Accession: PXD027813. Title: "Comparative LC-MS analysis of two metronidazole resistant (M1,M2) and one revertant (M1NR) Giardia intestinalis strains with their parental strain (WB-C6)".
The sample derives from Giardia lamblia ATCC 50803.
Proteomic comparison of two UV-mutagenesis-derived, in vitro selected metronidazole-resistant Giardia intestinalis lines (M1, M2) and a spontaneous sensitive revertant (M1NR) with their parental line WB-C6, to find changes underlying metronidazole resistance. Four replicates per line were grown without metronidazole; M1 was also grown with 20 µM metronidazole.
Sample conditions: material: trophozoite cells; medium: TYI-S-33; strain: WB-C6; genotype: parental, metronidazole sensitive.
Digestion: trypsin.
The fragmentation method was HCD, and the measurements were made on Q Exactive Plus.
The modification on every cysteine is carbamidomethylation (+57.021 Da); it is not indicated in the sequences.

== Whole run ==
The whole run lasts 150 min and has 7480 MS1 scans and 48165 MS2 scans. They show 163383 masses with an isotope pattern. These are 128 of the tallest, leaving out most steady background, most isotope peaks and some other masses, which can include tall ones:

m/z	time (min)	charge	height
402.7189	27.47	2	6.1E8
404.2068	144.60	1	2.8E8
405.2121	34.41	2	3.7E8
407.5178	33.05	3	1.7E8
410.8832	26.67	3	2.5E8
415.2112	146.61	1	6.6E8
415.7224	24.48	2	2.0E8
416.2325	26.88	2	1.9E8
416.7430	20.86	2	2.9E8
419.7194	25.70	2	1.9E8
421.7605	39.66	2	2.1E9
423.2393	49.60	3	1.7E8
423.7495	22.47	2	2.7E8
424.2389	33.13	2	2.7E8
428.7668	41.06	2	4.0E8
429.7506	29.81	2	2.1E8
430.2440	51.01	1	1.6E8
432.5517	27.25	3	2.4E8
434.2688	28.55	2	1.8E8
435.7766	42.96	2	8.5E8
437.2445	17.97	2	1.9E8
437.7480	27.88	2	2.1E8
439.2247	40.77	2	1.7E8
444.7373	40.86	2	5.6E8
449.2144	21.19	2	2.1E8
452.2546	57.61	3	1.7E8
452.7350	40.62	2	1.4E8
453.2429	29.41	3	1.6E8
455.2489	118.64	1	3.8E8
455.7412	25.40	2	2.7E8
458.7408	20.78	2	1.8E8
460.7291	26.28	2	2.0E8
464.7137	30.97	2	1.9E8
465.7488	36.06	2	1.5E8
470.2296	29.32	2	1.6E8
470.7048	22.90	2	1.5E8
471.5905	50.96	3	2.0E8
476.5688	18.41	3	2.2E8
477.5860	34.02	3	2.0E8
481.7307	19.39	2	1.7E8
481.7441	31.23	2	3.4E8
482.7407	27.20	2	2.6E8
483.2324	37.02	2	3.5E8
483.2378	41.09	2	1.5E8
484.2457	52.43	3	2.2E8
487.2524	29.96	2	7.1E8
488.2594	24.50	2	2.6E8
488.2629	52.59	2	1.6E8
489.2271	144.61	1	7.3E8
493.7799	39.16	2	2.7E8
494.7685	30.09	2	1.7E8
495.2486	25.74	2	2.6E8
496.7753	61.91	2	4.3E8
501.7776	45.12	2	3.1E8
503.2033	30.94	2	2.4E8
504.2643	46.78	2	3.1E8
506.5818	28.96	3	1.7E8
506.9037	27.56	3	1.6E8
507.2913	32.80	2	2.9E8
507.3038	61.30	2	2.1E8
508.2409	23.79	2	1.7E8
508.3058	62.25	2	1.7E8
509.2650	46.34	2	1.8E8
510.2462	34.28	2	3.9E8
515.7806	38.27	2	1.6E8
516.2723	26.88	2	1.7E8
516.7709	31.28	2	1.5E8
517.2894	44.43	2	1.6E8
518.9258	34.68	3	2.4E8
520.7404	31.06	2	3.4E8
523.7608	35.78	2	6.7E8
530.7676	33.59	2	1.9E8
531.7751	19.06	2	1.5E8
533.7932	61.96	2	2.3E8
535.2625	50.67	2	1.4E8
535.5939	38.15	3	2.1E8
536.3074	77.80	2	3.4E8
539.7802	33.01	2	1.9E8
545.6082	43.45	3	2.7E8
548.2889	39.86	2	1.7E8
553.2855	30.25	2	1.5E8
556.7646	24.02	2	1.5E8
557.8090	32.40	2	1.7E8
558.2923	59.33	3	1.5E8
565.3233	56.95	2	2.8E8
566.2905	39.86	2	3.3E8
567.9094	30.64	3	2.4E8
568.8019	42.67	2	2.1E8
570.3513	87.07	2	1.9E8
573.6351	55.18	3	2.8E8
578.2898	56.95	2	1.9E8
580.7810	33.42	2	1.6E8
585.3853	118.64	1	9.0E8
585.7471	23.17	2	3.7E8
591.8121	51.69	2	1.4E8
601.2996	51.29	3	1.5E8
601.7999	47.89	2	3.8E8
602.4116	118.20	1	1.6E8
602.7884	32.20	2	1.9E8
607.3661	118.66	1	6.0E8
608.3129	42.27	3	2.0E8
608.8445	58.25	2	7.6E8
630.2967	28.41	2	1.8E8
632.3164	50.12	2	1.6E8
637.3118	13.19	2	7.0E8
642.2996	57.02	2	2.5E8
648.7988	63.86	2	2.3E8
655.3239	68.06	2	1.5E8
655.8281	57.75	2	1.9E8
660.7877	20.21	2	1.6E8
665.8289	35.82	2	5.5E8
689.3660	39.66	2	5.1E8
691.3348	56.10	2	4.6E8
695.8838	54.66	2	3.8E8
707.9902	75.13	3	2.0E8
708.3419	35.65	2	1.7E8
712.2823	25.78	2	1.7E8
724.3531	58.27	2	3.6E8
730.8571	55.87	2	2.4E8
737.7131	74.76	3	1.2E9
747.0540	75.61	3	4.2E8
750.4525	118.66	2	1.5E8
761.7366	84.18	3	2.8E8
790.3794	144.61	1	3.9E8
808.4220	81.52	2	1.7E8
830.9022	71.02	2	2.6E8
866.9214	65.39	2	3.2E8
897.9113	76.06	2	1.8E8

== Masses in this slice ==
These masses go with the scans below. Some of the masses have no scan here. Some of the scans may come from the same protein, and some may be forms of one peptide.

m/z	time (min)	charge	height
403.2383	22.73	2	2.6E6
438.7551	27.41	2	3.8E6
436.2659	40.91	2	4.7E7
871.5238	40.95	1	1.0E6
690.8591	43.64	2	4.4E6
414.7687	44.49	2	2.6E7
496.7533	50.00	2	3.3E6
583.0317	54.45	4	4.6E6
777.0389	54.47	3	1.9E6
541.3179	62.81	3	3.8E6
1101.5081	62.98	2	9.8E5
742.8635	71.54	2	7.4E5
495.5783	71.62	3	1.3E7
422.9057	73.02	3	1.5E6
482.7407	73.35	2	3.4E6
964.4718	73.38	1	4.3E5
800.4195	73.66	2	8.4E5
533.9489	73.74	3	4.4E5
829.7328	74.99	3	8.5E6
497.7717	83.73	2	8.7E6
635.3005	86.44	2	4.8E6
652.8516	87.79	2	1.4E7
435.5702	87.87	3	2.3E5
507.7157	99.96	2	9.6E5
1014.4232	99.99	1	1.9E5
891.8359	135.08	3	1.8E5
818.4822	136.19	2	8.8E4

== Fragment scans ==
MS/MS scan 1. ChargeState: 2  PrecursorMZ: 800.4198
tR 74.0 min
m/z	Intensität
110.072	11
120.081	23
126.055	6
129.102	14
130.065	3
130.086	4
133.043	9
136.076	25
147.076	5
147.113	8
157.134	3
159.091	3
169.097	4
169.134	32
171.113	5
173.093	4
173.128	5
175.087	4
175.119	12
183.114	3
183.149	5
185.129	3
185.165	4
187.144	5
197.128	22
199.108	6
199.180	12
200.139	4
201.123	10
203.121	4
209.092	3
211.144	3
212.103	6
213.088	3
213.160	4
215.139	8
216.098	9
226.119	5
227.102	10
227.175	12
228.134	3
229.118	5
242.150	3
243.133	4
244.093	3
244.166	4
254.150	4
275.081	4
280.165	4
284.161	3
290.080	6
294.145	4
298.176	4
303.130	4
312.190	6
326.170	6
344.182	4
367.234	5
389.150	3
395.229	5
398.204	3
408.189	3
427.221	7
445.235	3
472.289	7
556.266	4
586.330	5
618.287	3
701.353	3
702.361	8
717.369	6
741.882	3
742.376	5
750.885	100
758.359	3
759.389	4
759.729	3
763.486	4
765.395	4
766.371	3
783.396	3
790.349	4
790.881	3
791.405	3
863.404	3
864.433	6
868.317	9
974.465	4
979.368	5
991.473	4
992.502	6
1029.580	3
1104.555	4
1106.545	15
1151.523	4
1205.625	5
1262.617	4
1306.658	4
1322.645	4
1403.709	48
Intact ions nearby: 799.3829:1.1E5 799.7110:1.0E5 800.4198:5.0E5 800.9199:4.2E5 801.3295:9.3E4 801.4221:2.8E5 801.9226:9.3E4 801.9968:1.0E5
Fragment annotation: 175.119 y1; 472.289 y4; 586.330 y5; 717.369 y6; 864.433 y7; 992.502 y8; 1106.545 y9; 1306.658 y11; 1403.709 y12; 702.361 y12 2+; 750.885 y13 2+; 197.128 b2; 395.229 b4; 741.882 y13-H2O 2+; 742.376 y13-NH3 2+; 169.134 a2; 367.234 a4; 171.113 int(PT-CO); 173.128 int(TV-CO); 183.114 int(TV-H2O); 183.149 int(PI-CO); 199.108 int(PT); 201.123 int(TV); 211.144 int(PI); 212.103 int(NP); 280.165 int(PTV-H2O); 298.176 int(PTV); 120.081 F immonium
Peptide: VPPTVNQFMNPISR
Probability correct: 0.99

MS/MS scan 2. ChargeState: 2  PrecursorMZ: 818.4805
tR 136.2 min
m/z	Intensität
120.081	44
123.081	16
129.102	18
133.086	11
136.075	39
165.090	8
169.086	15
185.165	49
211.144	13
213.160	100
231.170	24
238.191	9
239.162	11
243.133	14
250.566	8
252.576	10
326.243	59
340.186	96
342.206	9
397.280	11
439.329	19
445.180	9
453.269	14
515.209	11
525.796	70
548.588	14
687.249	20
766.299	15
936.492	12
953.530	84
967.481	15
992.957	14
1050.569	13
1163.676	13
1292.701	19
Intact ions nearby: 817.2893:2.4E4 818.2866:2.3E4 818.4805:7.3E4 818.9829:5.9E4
Fragment annotation: 231.170 y2; 213.160 b2; 326.243 b3; 439.329 b4; 953.530 b9; 1050.569 b10; 1163.676 b11; 1292.701 b12; 936.492 b9-NH3; 185.165 a2; 211.144 int(PL); 243.133 int(LE); 340.186 int(PLE); 397.280 int(VLIA); 453.269 int(PLEL)
Peptide: LVLIANDVDPLELVL
Probability correct: 0.99

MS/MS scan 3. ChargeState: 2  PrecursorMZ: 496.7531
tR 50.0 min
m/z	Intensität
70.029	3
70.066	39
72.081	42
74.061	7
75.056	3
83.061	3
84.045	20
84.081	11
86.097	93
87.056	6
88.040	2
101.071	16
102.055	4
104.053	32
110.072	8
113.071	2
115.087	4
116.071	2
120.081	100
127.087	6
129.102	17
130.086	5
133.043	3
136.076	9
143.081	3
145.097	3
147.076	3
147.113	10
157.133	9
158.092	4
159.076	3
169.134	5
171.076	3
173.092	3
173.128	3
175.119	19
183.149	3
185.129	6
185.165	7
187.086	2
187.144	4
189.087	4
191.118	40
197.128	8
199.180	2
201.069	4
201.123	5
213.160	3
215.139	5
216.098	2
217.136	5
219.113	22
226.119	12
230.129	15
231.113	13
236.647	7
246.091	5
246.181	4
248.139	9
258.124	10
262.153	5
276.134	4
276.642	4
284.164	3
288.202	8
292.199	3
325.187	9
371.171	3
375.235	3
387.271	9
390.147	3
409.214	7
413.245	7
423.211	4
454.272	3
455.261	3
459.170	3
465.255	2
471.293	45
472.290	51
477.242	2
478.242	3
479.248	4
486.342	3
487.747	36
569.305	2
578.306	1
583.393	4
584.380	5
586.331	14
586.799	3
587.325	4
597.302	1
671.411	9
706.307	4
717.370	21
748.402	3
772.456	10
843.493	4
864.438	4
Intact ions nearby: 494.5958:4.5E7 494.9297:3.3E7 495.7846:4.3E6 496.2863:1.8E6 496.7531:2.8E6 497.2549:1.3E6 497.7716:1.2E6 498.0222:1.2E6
Relative to scan 1, the neutral mass is about 607.33 Da lighter. Shared peaks include scan 1's y1, y4, y5, y6 and y7.
Fragment annotation: 175.119 y1; 262.153 y2; 375.235 y3; 472.290 y4; 236.647 y4 2+; 586.331 y5; 717.370 y6; 864.438 y7; 276.134 b2; 158.092 y1-NH3; 455.261 y4-NH3; 569.305 y5-NH3; 258.124 b2-H2O; 390.147 b3-NH3; 101.071 a1; 248.139 a2; 487.747 p-H2O 2+; 173.128 int(IS-CO); 201.123 int(IS); 246.091 int(MN); 325.187 int(NPI); 70.066 P immonium; 84.045 Q-NH3 immonium; 86.097 L/I immonium; 87.056 N immonium; 104.053 M immonium; 120.081 F immonium
Peptide: QFMNPISR
Probability correct: 0.99

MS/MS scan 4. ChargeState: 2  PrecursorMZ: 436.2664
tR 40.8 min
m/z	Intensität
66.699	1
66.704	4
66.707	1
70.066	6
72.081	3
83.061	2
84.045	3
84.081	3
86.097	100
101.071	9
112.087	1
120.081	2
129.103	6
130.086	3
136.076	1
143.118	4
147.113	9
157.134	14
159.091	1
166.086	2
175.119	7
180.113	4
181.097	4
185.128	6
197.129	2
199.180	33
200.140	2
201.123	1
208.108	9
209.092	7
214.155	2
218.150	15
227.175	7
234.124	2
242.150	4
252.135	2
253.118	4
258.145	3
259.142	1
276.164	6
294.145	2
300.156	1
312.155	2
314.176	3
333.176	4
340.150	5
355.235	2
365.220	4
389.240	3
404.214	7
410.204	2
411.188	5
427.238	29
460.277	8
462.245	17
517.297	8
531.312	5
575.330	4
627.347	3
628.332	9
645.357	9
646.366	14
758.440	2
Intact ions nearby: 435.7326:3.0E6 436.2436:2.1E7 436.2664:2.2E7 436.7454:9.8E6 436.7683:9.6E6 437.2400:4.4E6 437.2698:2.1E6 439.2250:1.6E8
Fragment annotation: 147.113 y1; 218.150 y2; 333.176 y3; 404.214 y4; 517.297 y5; 645.357 y6; 758.440 y7; 227.175 b2; 355.235 b3; 129.103 y1-H2O; 130.086 y1-NH3; 200.140 y2-H2O; 201.123 y2-NH3; 627.347 y6-H2O; 628.332 y6-NH3; 314.176 y6-H2O 2+; 199.180 a2; 157.134 int(IA-CO); 185.128 int(IA); 214.155 int(LQ-CO); 242.150 int(LQ); 300.156 int(IAD); 84.045 Q-NH3 immonium; 84.081 K-NH3 immonium; 86.097 L/I immonium; 101.071 Q immonium
Peptide: LLQIADAK
Probability correct: 0.99

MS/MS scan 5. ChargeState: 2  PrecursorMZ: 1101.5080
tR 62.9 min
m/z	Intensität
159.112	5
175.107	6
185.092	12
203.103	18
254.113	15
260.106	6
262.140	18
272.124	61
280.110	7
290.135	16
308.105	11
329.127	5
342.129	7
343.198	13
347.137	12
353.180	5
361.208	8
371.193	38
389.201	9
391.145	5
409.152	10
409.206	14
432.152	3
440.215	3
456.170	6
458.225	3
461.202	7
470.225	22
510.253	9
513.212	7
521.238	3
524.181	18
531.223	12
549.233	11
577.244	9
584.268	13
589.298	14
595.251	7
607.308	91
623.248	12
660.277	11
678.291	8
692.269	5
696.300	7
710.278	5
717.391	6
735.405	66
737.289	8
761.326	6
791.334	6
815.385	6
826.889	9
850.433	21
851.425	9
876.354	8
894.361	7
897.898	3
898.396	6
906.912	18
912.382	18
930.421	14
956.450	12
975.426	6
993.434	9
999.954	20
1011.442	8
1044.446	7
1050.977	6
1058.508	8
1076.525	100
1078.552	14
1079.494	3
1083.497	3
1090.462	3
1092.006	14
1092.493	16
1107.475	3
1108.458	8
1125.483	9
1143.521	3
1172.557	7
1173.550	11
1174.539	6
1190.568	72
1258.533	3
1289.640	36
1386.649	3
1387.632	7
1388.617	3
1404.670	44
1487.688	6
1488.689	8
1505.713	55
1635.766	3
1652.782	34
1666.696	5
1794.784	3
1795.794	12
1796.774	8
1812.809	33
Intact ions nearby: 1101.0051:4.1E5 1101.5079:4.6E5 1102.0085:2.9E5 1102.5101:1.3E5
Fragment annotation: 262.140 y2; 409.206 y3; 510.253 y4; 607.308 y5; 735.405 y6; 850.433 y7; 1076.525 y9; 1190.568 y10; 1289.640 y11; 1404.670 y12; 1505.713 y13; 1652.782 y14; 826.889 y14 2+; 1812.809 y15; 906.912 y15 2+; 956.450 y16 2+; 999.954 y17 2+; 203.103 b2; 290.135 b3; 389.201 b4; 549.233 b5; 696.300 b6; 912.382 b8; 1011.442 b9; 1125.483 b10; 589.298 y5-H2O; 717.391 y6-H2O; 1058.508 y9-H2O; 1172.557 y10-H2O; 1173.550 y10-NH3; 1386.649 y12-H2O; 1387.632 y12-NH3; 1487.688 y13-H2O; 1488.689 y13-NH3; 1635.766 y14-NH3; 1794.784 y15-H2O; 1795.794 y15-NH3; 897.898 y15-H2O 2+; 898.396 y15-NH3 2+; 185.092 b2-H2O; 272.124 b3-H2O; 371.193 b4-H2O; 531.223 b5-H2O; 678.291 b6-H2O; 894.361 b8-H2O; 993.434 b9-H2O; 1107.475 b10-H2O; 1108.458 b10-NH3; 175.107 a2; 361.208 a4; 521.238 a5; 1092.006 p-H2O 2+; 1092.493 p-NH3 2+; 260.106 int(VC); 280.110 int(CF-CO); 308.105 int(CF); 329.127 int(SVC-H2O); 342.129 int(PED); 347.137 int(SVC); 391.145 int(CFT-H2O); 409.152 int(CFT); 440.215 int(VNPE); 456.170 int(NPED); 461.202 int(PTFD); 470.225 int(PEDK); 524.181 int(CFTD)
Peptide: TTSVCFTDVNPEDKPTFDK selected as M+1
Probability correct: 0.99

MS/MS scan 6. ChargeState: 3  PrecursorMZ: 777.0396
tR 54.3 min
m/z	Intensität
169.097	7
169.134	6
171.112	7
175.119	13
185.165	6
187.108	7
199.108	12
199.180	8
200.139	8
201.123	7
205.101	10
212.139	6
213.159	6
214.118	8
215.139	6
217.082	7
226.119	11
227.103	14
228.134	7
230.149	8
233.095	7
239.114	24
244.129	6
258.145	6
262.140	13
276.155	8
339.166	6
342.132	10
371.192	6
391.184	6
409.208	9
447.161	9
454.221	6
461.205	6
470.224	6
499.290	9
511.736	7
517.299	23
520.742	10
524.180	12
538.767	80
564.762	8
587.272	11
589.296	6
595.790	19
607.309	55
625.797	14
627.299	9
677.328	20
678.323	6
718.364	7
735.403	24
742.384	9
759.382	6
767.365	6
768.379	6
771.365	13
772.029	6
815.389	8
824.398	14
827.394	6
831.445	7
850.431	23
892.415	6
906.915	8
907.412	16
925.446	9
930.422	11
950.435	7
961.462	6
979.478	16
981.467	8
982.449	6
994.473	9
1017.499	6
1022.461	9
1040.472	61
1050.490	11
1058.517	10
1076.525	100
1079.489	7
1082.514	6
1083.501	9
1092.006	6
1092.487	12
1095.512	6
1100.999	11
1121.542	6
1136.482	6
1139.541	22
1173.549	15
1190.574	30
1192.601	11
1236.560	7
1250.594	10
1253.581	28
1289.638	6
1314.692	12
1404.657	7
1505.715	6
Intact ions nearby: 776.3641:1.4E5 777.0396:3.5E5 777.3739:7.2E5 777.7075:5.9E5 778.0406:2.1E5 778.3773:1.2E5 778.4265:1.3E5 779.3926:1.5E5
Fragment annotation: 262.140 y2; 409.208 y3; 607.309 y5; 735.403 y6; 850.431 y7; 979.478 y8; 1076.525 y9; 538.767 y9 2+; 1190.574 y10; 595.790 y10 2+; 1289.638 y11; 1404.657 y12; 1505.715 y13; 906.915 y15 2+; 1050.490 y18 2+; 1100.999 y19 2+; 230.149 b2; 517.299 b5; 677.328 b6; 339.166 b6 2+; 824.398 b7; 925.446 b8; 1040.472 b9; 520.742 b9 2+; 1139.541 b10; 1253.581 b11; 627.299 b11 2+; 1092.006 b19 2+; 244.129 y2-H2O; 589.296 y5-H2O; 961.462 y8-H2O; 1058.517 y9-H2O; 1173.549 y10-NH3; 587.272 y10-NH3 2+; 1092.487 y19-NH3 2+; 212.139 b2-H2O; 499.290 b5-H2O; 454.221 b8-H2O 2+; 1022.461 b9-H2O; 511.736 b9-H2O 2+; 1121.542 b10-H2O; 1236.560 b11-NH3; 1083.501 b19-NH3 2+; 771.365 p-NH3 3+; 169.097 int(SV-H2O); 171.112 int(PT-CO); 187.108 int(SV); 199.108 int(PT); 214.118 int(VN); 217.082 int(TD); 227.103 int(PE); 342.132 int(PED); 461.205 int(PTFD); 470.224 int(PEDK); 524.180 int(CFTD); 907.412 y15 2+ iso1
Peptide: KTTSVCFTDVNPEDKPTFDK
Probability correct: 0.99

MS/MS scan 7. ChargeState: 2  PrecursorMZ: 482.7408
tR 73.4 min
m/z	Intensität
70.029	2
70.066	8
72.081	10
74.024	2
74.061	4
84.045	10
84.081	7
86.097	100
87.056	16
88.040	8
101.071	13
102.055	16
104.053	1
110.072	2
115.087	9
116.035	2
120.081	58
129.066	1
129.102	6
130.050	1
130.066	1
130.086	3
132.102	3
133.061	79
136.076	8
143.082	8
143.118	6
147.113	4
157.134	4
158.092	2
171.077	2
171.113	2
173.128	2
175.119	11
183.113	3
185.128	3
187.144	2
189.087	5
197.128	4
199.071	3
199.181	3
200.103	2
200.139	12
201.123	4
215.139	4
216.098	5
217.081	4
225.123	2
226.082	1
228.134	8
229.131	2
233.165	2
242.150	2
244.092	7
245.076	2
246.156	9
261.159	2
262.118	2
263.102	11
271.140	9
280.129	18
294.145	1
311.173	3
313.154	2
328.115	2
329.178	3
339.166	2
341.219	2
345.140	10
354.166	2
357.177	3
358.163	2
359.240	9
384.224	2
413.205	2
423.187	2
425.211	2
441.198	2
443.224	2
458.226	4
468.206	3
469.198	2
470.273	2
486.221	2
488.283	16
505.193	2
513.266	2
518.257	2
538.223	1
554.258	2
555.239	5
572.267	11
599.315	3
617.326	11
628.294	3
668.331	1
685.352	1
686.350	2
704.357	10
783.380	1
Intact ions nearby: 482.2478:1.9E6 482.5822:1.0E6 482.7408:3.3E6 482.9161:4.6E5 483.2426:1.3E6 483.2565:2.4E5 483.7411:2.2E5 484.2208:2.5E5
Fragment annotation: 133.061 y1; 280.129 y2; 228.134 b2; 329.178 b3; 443.224 b4; 572.267 b5; 685.352 b6; 116.035 y1-NH3; 262.118 y2-H2O; 263.102 y2-NH3; 311.173 b3-H2O; 425.211 b4-H2O; 554.258 b5-H2O; 555.239 b5-NH3; 668.331 b6-NH3; 87.056 a1; 200.139 a2; 187.144 int(LT-CO); 197.128 int(LT-H2O); 215.139 int(LT); 216.098 int(TN); 226.082 int(NE-H2O); 233.165 int(IF-CO); 244.092 int(NE); 261.159 int(IF); 339.166 int(NEI-H2O); 345.140 int(TNE); 357.177 int(NEI); 458.226 int(LTNE); 74.061 T immonium; 84.045 E-H2O immonium; 86.097 L/I immonium; 102.055 E immonium; 120.081 F immonium
Peptide: NLTNEIFN
Probability correct: 0.99

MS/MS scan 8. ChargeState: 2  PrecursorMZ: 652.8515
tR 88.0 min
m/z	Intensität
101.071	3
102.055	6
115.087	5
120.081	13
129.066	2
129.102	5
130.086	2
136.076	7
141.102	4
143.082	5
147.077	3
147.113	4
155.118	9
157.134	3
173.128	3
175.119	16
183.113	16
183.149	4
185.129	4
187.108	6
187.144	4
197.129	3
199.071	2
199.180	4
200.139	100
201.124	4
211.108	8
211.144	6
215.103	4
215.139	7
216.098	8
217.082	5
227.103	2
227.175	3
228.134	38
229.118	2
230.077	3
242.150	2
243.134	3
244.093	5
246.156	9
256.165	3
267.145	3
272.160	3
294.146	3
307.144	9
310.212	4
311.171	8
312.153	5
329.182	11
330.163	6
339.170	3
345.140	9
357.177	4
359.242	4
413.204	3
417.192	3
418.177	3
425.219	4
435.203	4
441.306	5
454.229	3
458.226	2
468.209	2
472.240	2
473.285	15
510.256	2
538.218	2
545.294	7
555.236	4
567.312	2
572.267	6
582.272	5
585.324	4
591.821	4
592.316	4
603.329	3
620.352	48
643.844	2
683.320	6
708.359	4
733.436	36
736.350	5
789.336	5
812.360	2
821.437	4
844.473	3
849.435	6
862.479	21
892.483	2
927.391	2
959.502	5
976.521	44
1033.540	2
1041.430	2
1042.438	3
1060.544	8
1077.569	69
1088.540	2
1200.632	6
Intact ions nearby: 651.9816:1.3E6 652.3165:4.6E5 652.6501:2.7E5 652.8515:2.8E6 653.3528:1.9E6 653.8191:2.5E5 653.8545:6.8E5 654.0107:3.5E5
Relative to scan 7, the neutral mass is about 340.22 Da heavier. The peaks in common include scan 7's b2, b3 and b5. Shifted by that mass: scan 7's y1 to 473.285 (y4 here), y2 to 620.352 (y5 here).
Fragment annotation: 175.119 y1; 246.156 y2; 359.242 y3; 473.285 y4; 620.352 y5; 733.436 y6; 862.479 y7; 976.521 y8; 1077.569 y9; 228.134 b2; 329.182 b3; 572.267 b5; 603.329 y5-NH3; 844.473 y7-H2O; 959.502 y8-NH3; 1060.544 y9-NH3; 211.108 b2-NH3; 311.171 b3-H2O; 312.153 b3-NH3; 425.219 b4-H2O; 555.236 b5-NH3; 200.139 a2; 643.844 p-H2O 2+; 157.134 int(LA-CO); 185.129 int(LA); 187.144 int(LT-CO); 197.129 int(LT-H2O); 215.139 int(LT); 216.098 int(TN); 243.134 int(EI); 244.093 int(NE); 345.140 int(TNE); 357.177 int(NEI); 458.226 int(LTNE); 102.055 E immonium; 120.081 F immonium
Peptide: NLTNEIFNLAR
Probability correct: 0.99

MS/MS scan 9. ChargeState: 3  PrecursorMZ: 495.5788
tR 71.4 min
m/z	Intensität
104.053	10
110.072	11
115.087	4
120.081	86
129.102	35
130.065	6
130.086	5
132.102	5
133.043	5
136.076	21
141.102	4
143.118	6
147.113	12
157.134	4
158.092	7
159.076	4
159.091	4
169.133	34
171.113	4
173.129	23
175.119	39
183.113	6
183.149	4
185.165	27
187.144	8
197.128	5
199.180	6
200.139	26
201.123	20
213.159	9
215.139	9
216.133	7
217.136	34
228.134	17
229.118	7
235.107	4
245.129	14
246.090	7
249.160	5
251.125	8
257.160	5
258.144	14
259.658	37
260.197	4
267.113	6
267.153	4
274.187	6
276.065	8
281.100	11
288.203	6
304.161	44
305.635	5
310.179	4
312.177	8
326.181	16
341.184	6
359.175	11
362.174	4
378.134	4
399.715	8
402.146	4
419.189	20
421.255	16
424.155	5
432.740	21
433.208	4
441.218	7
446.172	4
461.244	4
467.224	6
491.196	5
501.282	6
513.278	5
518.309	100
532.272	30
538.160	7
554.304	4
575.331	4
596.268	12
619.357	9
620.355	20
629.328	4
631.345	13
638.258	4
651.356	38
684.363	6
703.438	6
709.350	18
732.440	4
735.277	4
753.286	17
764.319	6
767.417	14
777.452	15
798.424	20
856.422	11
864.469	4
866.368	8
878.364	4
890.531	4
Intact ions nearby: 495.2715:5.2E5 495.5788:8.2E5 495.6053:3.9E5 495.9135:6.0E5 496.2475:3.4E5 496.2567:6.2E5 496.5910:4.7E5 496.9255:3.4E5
Fragment annotation: 175.119 y1; 274.187 y2; 421.255 y3; 518.309 y4; 259.658 y4 2+; 619.357 y5; 310.179 y5 2+; 732.440 y6; 216.133 b2; 491.196 b4; 638.258 b5; 753.286 b6; 866.368 b7; 158.092 y1-NH3; 257.160 y2-NH3; 501.282 y4-NH3; 735.277 b6-H2O; 538.160 int(CDFD); 120.081 F immonium; 133.043 C(cam) immonium
Peptide: SKCDFDLTPFVR
Probability correct: 0.99

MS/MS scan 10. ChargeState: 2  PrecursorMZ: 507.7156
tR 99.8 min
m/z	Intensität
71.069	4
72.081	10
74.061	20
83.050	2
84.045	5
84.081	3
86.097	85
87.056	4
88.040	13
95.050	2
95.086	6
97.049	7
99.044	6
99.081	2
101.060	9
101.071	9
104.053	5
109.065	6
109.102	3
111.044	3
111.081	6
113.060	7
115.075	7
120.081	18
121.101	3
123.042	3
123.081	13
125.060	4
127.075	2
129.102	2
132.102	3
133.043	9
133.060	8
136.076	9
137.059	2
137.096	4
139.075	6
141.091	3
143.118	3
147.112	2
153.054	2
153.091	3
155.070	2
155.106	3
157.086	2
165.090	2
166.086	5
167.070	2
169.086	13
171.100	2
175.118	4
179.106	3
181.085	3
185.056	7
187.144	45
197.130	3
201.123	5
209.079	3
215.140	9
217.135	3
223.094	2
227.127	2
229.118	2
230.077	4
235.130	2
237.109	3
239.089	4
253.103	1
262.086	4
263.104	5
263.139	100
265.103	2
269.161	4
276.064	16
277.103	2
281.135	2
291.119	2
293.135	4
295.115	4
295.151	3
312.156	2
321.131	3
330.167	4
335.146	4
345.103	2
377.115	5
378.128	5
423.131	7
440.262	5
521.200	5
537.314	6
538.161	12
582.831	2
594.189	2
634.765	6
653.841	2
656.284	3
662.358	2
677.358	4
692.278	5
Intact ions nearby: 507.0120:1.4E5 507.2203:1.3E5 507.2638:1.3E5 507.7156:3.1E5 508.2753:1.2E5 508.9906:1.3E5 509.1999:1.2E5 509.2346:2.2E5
Fragment annotation: 166.086 y1; 263.139 y2; 276.064 b2; 423.131 b3; 538.161 b4; 133.043 a1; 312.156 int(DLT-H2O); 330.167 int(DLT); 378.128 int(DFD); 74.061 T immonium; 86.097 L/I immonium; 88.040 D immonium; 120.081 F immonium
Peptide: CDFDLTPF
Probability correct: 0.90

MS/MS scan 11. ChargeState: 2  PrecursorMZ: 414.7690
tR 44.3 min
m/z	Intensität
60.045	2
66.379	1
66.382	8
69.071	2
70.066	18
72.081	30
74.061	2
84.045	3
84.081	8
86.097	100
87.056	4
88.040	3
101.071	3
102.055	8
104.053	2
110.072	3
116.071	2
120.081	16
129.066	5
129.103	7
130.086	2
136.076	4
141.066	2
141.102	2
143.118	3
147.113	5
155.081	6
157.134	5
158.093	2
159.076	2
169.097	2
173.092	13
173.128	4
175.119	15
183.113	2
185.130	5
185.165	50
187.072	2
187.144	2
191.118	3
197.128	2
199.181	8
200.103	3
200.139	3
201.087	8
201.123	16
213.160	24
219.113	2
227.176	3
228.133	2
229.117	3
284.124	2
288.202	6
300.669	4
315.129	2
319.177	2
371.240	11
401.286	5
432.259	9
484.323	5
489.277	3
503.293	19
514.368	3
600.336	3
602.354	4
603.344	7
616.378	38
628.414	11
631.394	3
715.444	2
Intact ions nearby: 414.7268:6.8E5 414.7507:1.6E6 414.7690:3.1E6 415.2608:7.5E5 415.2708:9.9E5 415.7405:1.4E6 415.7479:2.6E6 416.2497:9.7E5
Fragment annotation: 175.119 y1; 288.202 y2; 432.259 y4; 503.293 y5; 616.378 y6; 715.444 y7; 213.160 b2; 158.093 y1-NH3; 185.165 a2; 141.066 int(AS-H2O); 157.134 int(IA-CO); 159.076 int(AS); 185.130 int(IA); 60.045 S immonium; 72.081 V immonium; 86.097 L/I immonium
Peptide: LVIASGIR
Probability correct: 0.98
Probable second peptide in the scan: AGAFIPVR (2+), giving 129.066 b2; 200.103 b3; 371.240 y3; 484.323 y4; 631.394 y5

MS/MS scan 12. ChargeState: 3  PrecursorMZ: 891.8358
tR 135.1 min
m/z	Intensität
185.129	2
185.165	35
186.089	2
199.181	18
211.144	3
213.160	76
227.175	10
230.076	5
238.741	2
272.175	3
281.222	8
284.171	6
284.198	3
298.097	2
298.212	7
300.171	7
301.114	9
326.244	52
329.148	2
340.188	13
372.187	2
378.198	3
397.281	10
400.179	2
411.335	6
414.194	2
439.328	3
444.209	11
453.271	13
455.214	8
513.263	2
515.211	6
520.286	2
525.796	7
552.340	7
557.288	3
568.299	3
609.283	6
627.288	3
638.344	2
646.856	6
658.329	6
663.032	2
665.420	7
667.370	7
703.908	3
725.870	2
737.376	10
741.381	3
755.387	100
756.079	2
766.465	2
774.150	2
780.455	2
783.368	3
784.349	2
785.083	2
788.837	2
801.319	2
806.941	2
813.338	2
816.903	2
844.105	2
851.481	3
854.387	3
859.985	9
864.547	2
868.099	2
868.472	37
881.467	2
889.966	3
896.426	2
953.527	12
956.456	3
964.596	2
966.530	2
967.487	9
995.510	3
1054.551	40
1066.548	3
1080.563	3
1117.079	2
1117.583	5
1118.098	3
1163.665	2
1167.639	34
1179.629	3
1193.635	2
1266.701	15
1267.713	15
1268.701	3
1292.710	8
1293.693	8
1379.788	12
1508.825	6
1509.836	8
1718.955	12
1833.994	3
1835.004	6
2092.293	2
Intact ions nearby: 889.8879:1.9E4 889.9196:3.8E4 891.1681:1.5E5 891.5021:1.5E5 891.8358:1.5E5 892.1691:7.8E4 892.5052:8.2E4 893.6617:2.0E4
Fragment annotation: 284.171 y2; 444.209 y3; 557.288 y4; 658.329 y5; 755.387 y6; 378.198 y6 2+; 868.472 y7; 1054.551 y8; 1167.639 y9; 1266.701 y10; 1379.788 y11; 1508.825 y12; 1718.955 y14; 859.985 y14 2+; 1833.994 y15; 1117.079 y19 2+; 213.160 b2; 326.244 b3; 439.328 b4; 953.527 b9; 1163.665 b11; 1292.710 b12; 737.376 y6-H2O; 851.481 y14-NH3 2+; 185.165 a2; 411.335 a4; 185.129 int(IA); 186.089 int(AN); 199.181 int(LI-CO); 211.144 int(PL); 227.175 int(LI); 230.076 int(ND); 272.175 int(LW-CO); 298.097 int(CH); 298.212 int(LIA); 300.171 int(LW); 301.114 int(AND); 329.148 int(NDV); 340.188 int(PLE); 397.281 int(VLIA); 453.271 int(PLEL); 455.214 int(DPLE); 552.340 int(PLELV); 609.283 int(PTLCH); 665.420 int(PLELVL); 1117.583 y19 2+ iso1; 1267.713 y10 iso1; 1509.836 y12 iso1; 1835.004 y15 iso1
Peptide: LVLIANDVDPLELVLWLPTLCHK selected as M+2
Probability correct: 0.99

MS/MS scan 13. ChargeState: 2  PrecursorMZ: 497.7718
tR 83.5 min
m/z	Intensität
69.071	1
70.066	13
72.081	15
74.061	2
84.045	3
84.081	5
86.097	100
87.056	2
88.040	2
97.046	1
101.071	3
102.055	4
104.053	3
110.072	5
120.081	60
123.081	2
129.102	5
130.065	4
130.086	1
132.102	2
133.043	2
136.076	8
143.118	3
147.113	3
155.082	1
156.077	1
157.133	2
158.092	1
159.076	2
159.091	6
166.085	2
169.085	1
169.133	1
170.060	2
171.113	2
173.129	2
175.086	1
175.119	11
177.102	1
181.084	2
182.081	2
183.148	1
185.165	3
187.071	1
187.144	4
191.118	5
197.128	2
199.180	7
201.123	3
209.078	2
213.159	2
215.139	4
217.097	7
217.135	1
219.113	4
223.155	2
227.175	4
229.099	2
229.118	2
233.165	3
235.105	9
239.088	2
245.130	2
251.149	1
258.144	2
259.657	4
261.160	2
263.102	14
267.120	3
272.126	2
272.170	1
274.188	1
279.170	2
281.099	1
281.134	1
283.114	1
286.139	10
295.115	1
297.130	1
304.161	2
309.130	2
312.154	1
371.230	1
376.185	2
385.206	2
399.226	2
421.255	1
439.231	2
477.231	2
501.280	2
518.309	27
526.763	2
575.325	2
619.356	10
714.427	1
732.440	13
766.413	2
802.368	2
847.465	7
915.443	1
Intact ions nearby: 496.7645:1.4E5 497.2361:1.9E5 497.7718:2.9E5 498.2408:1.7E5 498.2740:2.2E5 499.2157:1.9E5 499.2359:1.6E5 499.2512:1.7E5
Relative to scan 9, this peptide measures about 490.19 Da lighter. Recurring here: that scan's y1, y2, y3, y4, y4 2+, y5 and y6. Moved by the same mass: scan 9's b6 to 263.102 (b2 here), b7 to 376.185 (b3 here).
Fragment annotation: 175.119 y1; 274.188 y2; 421.255 y3; 518.309 y4; 259.657 y4 2+; 619.356 y5; 732.440 y6; 847.465 y7; 263.102 b2; 376.185 b3; 477.231 b4; 158.092 y1-NH3; 501.280 y4-NH3; 714.427 y6-H2O; 235.105 a2; 187.144 int(LT-CO); 197.128 int(LT-H2O); 201.123 int(DL-CO); 215.139 int(LT); 217.135 int(PF-CO); 229.118 int(DL); 245.130 int(PF); 70.066 P immonium; 72.081 V immonium; 74.061 T immonium; 86.097 L/I immonium; 88.040 D immonium; 120.081 F immonium
Peptide: FDLTPFVR
Probability correct: 0.99

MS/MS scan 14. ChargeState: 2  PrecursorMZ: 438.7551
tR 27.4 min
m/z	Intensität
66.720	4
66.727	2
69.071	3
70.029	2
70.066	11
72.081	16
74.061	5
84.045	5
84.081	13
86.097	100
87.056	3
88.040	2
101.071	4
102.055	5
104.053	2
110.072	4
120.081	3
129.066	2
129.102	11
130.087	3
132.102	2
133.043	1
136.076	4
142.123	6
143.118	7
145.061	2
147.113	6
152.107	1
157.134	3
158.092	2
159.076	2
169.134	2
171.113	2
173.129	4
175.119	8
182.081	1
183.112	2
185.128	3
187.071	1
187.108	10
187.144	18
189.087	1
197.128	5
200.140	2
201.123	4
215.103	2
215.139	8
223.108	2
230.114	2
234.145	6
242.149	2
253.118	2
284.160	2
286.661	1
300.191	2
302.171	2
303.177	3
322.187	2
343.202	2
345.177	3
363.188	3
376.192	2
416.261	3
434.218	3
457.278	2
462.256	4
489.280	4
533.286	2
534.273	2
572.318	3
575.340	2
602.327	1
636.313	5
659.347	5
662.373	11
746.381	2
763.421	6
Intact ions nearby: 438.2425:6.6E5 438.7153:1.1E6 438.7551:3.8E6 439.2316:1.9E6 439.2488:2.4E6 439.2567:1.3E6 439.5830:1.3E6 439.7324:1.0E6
Fragment annotation: 147.113 y1; 234.145 y2; 363.188 y3; 462.256 y4; 575.340 y5; 662.373 y6; 763.421 y7; 215.139 b2; 302.171 b3; 129.102 y1-H2O; 130.087 y1-NH3; 345.177 y3-H2O; 197.128 b2-H2O; 284.160 b3-H2O; 187.144 a2; 173.129 int(SL-CO); 183.112 int(SL-H2O); 189.087 int(TS); 201.123 int(SL); 300.191 int(SLV); 72.081 V immonium; 74.061 T immonium; 84.045 E-H2O immonium; 84.081 K-NH3 immonium; 86.097 L/I immonium; 102.055 E immonium
Peptide: ITSLVESK
Probability correct: 0.99

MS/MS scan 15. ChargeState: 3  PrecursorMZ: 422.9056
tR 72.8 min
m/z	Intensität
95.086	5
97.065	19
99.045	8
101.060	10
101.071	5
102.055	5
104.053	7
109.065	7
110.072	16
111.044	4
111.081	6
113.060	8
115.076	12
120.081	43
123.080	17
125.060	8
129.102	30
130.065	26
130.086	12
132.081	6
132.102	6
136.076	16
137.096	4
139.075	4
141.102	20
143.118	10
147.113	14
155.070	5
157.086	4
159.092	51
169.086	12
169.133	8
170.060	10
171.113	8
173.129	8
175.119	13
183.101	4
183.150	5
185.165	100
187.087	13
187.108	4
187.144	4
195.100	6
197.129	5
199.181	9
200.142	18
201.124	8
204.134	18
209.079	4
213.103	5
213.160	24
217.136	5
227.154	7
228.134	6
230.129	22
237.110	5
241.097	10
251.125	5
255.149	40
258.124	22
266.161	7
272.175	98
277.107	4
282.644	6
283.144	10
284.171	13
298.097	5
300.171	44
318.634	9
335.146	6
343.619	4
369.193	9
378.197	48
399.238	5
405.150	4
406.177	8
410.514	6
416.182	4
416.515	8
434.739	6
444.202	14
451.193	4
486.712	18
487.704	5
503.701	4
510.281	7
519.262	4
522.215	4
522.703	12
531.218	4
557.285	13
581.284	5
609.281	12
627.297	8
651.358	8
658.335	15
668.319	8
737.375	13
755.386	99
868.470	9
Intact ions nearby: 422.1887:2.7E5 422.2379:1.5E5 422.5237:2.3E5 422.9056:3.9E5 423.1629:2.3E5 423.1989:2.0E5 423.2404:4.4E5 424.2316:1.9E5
Fragment annotation: 147.113 y1; 284.171 y2; 444.202 y3; 557.285 y4; 658.335 y5; 755.386 y6; 378.197 y6 2+; 868.470 y7; 434.739 y7 2+; 213.160 b2; 399.238 b3; 129.102 y1-H2O; 130.086 y1-NH3; 266.161 y2-H2O; 737.375 y6-H2O; 369.193 y6-H2O 2+; 519.262 y8-NH3 2+; 185.165 a2; 609.281 int(PTLCH); 110.072 H immonium; 159.092 W immonium
Peptide: VLWLPTLCHK
Probability correct: 0.99

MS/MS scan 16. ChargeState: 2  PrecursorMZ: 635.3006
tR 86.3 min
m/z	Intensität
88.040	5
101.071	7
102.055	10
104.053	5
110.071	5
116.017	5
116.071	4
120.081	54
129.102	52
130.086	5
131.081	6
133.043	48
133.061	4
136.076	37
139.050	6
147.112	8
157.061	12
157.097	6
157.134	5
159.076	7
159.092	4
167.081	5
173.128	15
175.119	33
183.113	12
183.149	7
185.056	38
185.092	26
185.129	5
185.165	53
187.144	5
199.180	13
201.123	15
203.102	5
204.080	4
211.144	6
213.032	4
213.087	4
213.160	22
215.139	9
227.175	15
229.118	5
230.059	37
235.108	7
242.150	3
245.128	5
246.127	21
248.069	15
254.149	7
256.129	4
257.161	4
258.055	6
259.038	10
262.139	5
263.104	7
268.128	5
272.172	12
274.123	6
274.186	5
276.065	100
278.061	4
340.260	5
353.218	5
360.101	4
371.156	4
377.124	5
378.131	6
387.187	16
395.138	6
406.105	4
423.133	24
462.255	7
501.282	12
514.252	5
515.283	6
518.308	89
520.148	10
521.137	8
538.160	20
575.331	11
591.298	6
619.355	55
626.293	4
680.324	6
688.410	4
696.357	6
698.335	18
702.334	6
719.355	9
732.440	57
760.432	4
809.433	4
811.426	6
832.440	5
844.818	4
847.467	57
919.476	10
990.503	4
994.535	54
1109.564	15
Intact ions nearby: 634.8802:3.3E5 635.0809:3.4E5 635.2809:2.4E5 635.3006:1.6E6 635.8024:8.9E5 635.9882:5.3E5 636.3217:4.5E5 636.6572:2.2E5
Relative to scan 9, this peptide measures about 215.13 Da lighter. Shared peaks include that scan's y1, y2, y4, y5 and y6. Shifted by that mass: scan 9's b4 to 276.065 (b2 here), b5 to 423.133 (b3 here), b6 to 538.160 (b4 here).
Fragment annotation: 175.119 y1; 274.186 y2; 518.308 y4; 619.355 y5; 732.440 y6; 847.467 y7; 994.535 y8; 1109.564 y9; 276.065 b2; 423.133 b3; 538.160 b4; 257.161 y2-NH3; 501.282 y4-NH3; 258.055 b2-H2O; 520.148 b4-H2O; 133.043 a1; 248.069 a2; 395.138 a3; 626.293 p-H2O 2+; 187.144 int(LT-CO); 201.123 int(DL-CO); 215.139 int(LT); 229.118 int(DL); 235.108 int(DF-CO); 245.128 int(PF); 263.104 int(DF); 378.131 int(DFD); 88.040 D immonium; 120.081 F immonium
Peptide: CDFDLTPFVR
Probability correct: 0.99

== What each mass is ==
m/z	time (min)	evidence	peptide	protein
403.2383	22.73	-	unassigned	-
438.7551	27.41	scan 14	ITSLVESK	60S ribosomal protein L7a (A8BLL7)
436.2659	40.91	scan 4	LLQIADAK	60S ribosomal protein L7a (A8BLL7)
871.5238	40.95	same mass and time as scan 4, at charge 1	LLQIADAK	60S ribosomal protein L7a (A8BLL7)
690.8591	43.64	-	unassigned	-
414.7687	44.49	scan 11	LVIASGIR	60S ribosomal protein L7a (A8BLL7)
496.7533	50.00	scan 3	QFMNPISR	60S ribosomal protein L7a (A8BLL7)
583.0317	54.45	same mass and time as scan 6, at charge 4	KTTSVCFTDVNPEDKPTFDK	60S ribosomal protein L7a (A8BLL7)
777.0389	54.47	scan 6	KTTSVCFTDVNPEDKPTFDK	60S ribosomal protein L7a (A8BLL7)
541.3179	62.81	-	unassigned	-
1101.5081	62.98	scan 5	TTSVCFTDVNPEDKPTFDK selected as M+1	60S ribosomal protein L7a (A8BLL7)
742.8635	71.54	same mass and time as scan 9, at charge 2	SKCDFDLTPFVR	60S ribosomal protein L7a (A8BLL7)
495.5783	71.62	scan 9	SKCDFDLTPFVR	60S ribosomal protein L7a (A8BLL7)
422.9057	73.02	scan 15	VLWLPTLCHK	60S ribosomal protein L7a (A8BLL7)
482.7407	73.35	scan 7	NLTNEIFN	60S ribosomal protein L7a (A8BLL7)
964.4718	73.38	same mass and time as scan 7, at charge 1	NLTNEIFN	60S ribosomal protein L7a (A8BLL7)
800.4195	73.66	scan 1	VPPTVNQFMNPISR	60S ribosomal protein L7a (A8BLL7)
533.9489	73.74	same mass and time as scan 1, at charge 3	VPPTVNQFMNPISR	60S ribosomal protein L7a (A8BLL7)
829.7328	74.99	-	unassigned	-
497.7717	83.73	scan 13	FDLTPFVR	60S ribosomal protein L7a (A8BLL7)
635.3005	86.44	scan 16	CDFDLTPFVR	60S ribosomal protein L7a (A8BLL7)
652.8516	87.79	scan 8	NLTNEIFNLAR	60S ribosomal protein L7a (A8BLL7)
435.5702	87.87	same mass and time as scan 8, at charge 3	NLTNEIFNLAR	60S ribosomal protein L7a (A8BLL7)
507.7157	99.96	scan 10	CDFDLTPF	60S ribosomal protein L7a (A8BLL7)
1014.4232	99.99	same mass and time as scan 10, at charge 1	CDFDLTPF	60S ribosomal protein L7a (A8BLL7)
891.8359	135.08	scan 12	LVLIANDVDPLELVLWLPTLCHK selected as M+2	60S ribosomal protein L7a (A8BLL7)
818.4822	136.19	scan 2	LVLIANDVDPLELVL	60S ribosomal protein L7a (A8BLL7)

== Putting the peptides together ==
- Scans 1, 2, 3, 4, 5, 6, 7, 8, 9, 10, 11, 12, 13, 14, 15 and 16: 16 peptides of 60S ribosomal protein L7a (GL50803_0017244, A8BLL7). These scans cover residues 22-33, 53-77, 91-98, 111-118, 120-127, 131-153 and 175-194 of its 225 residues.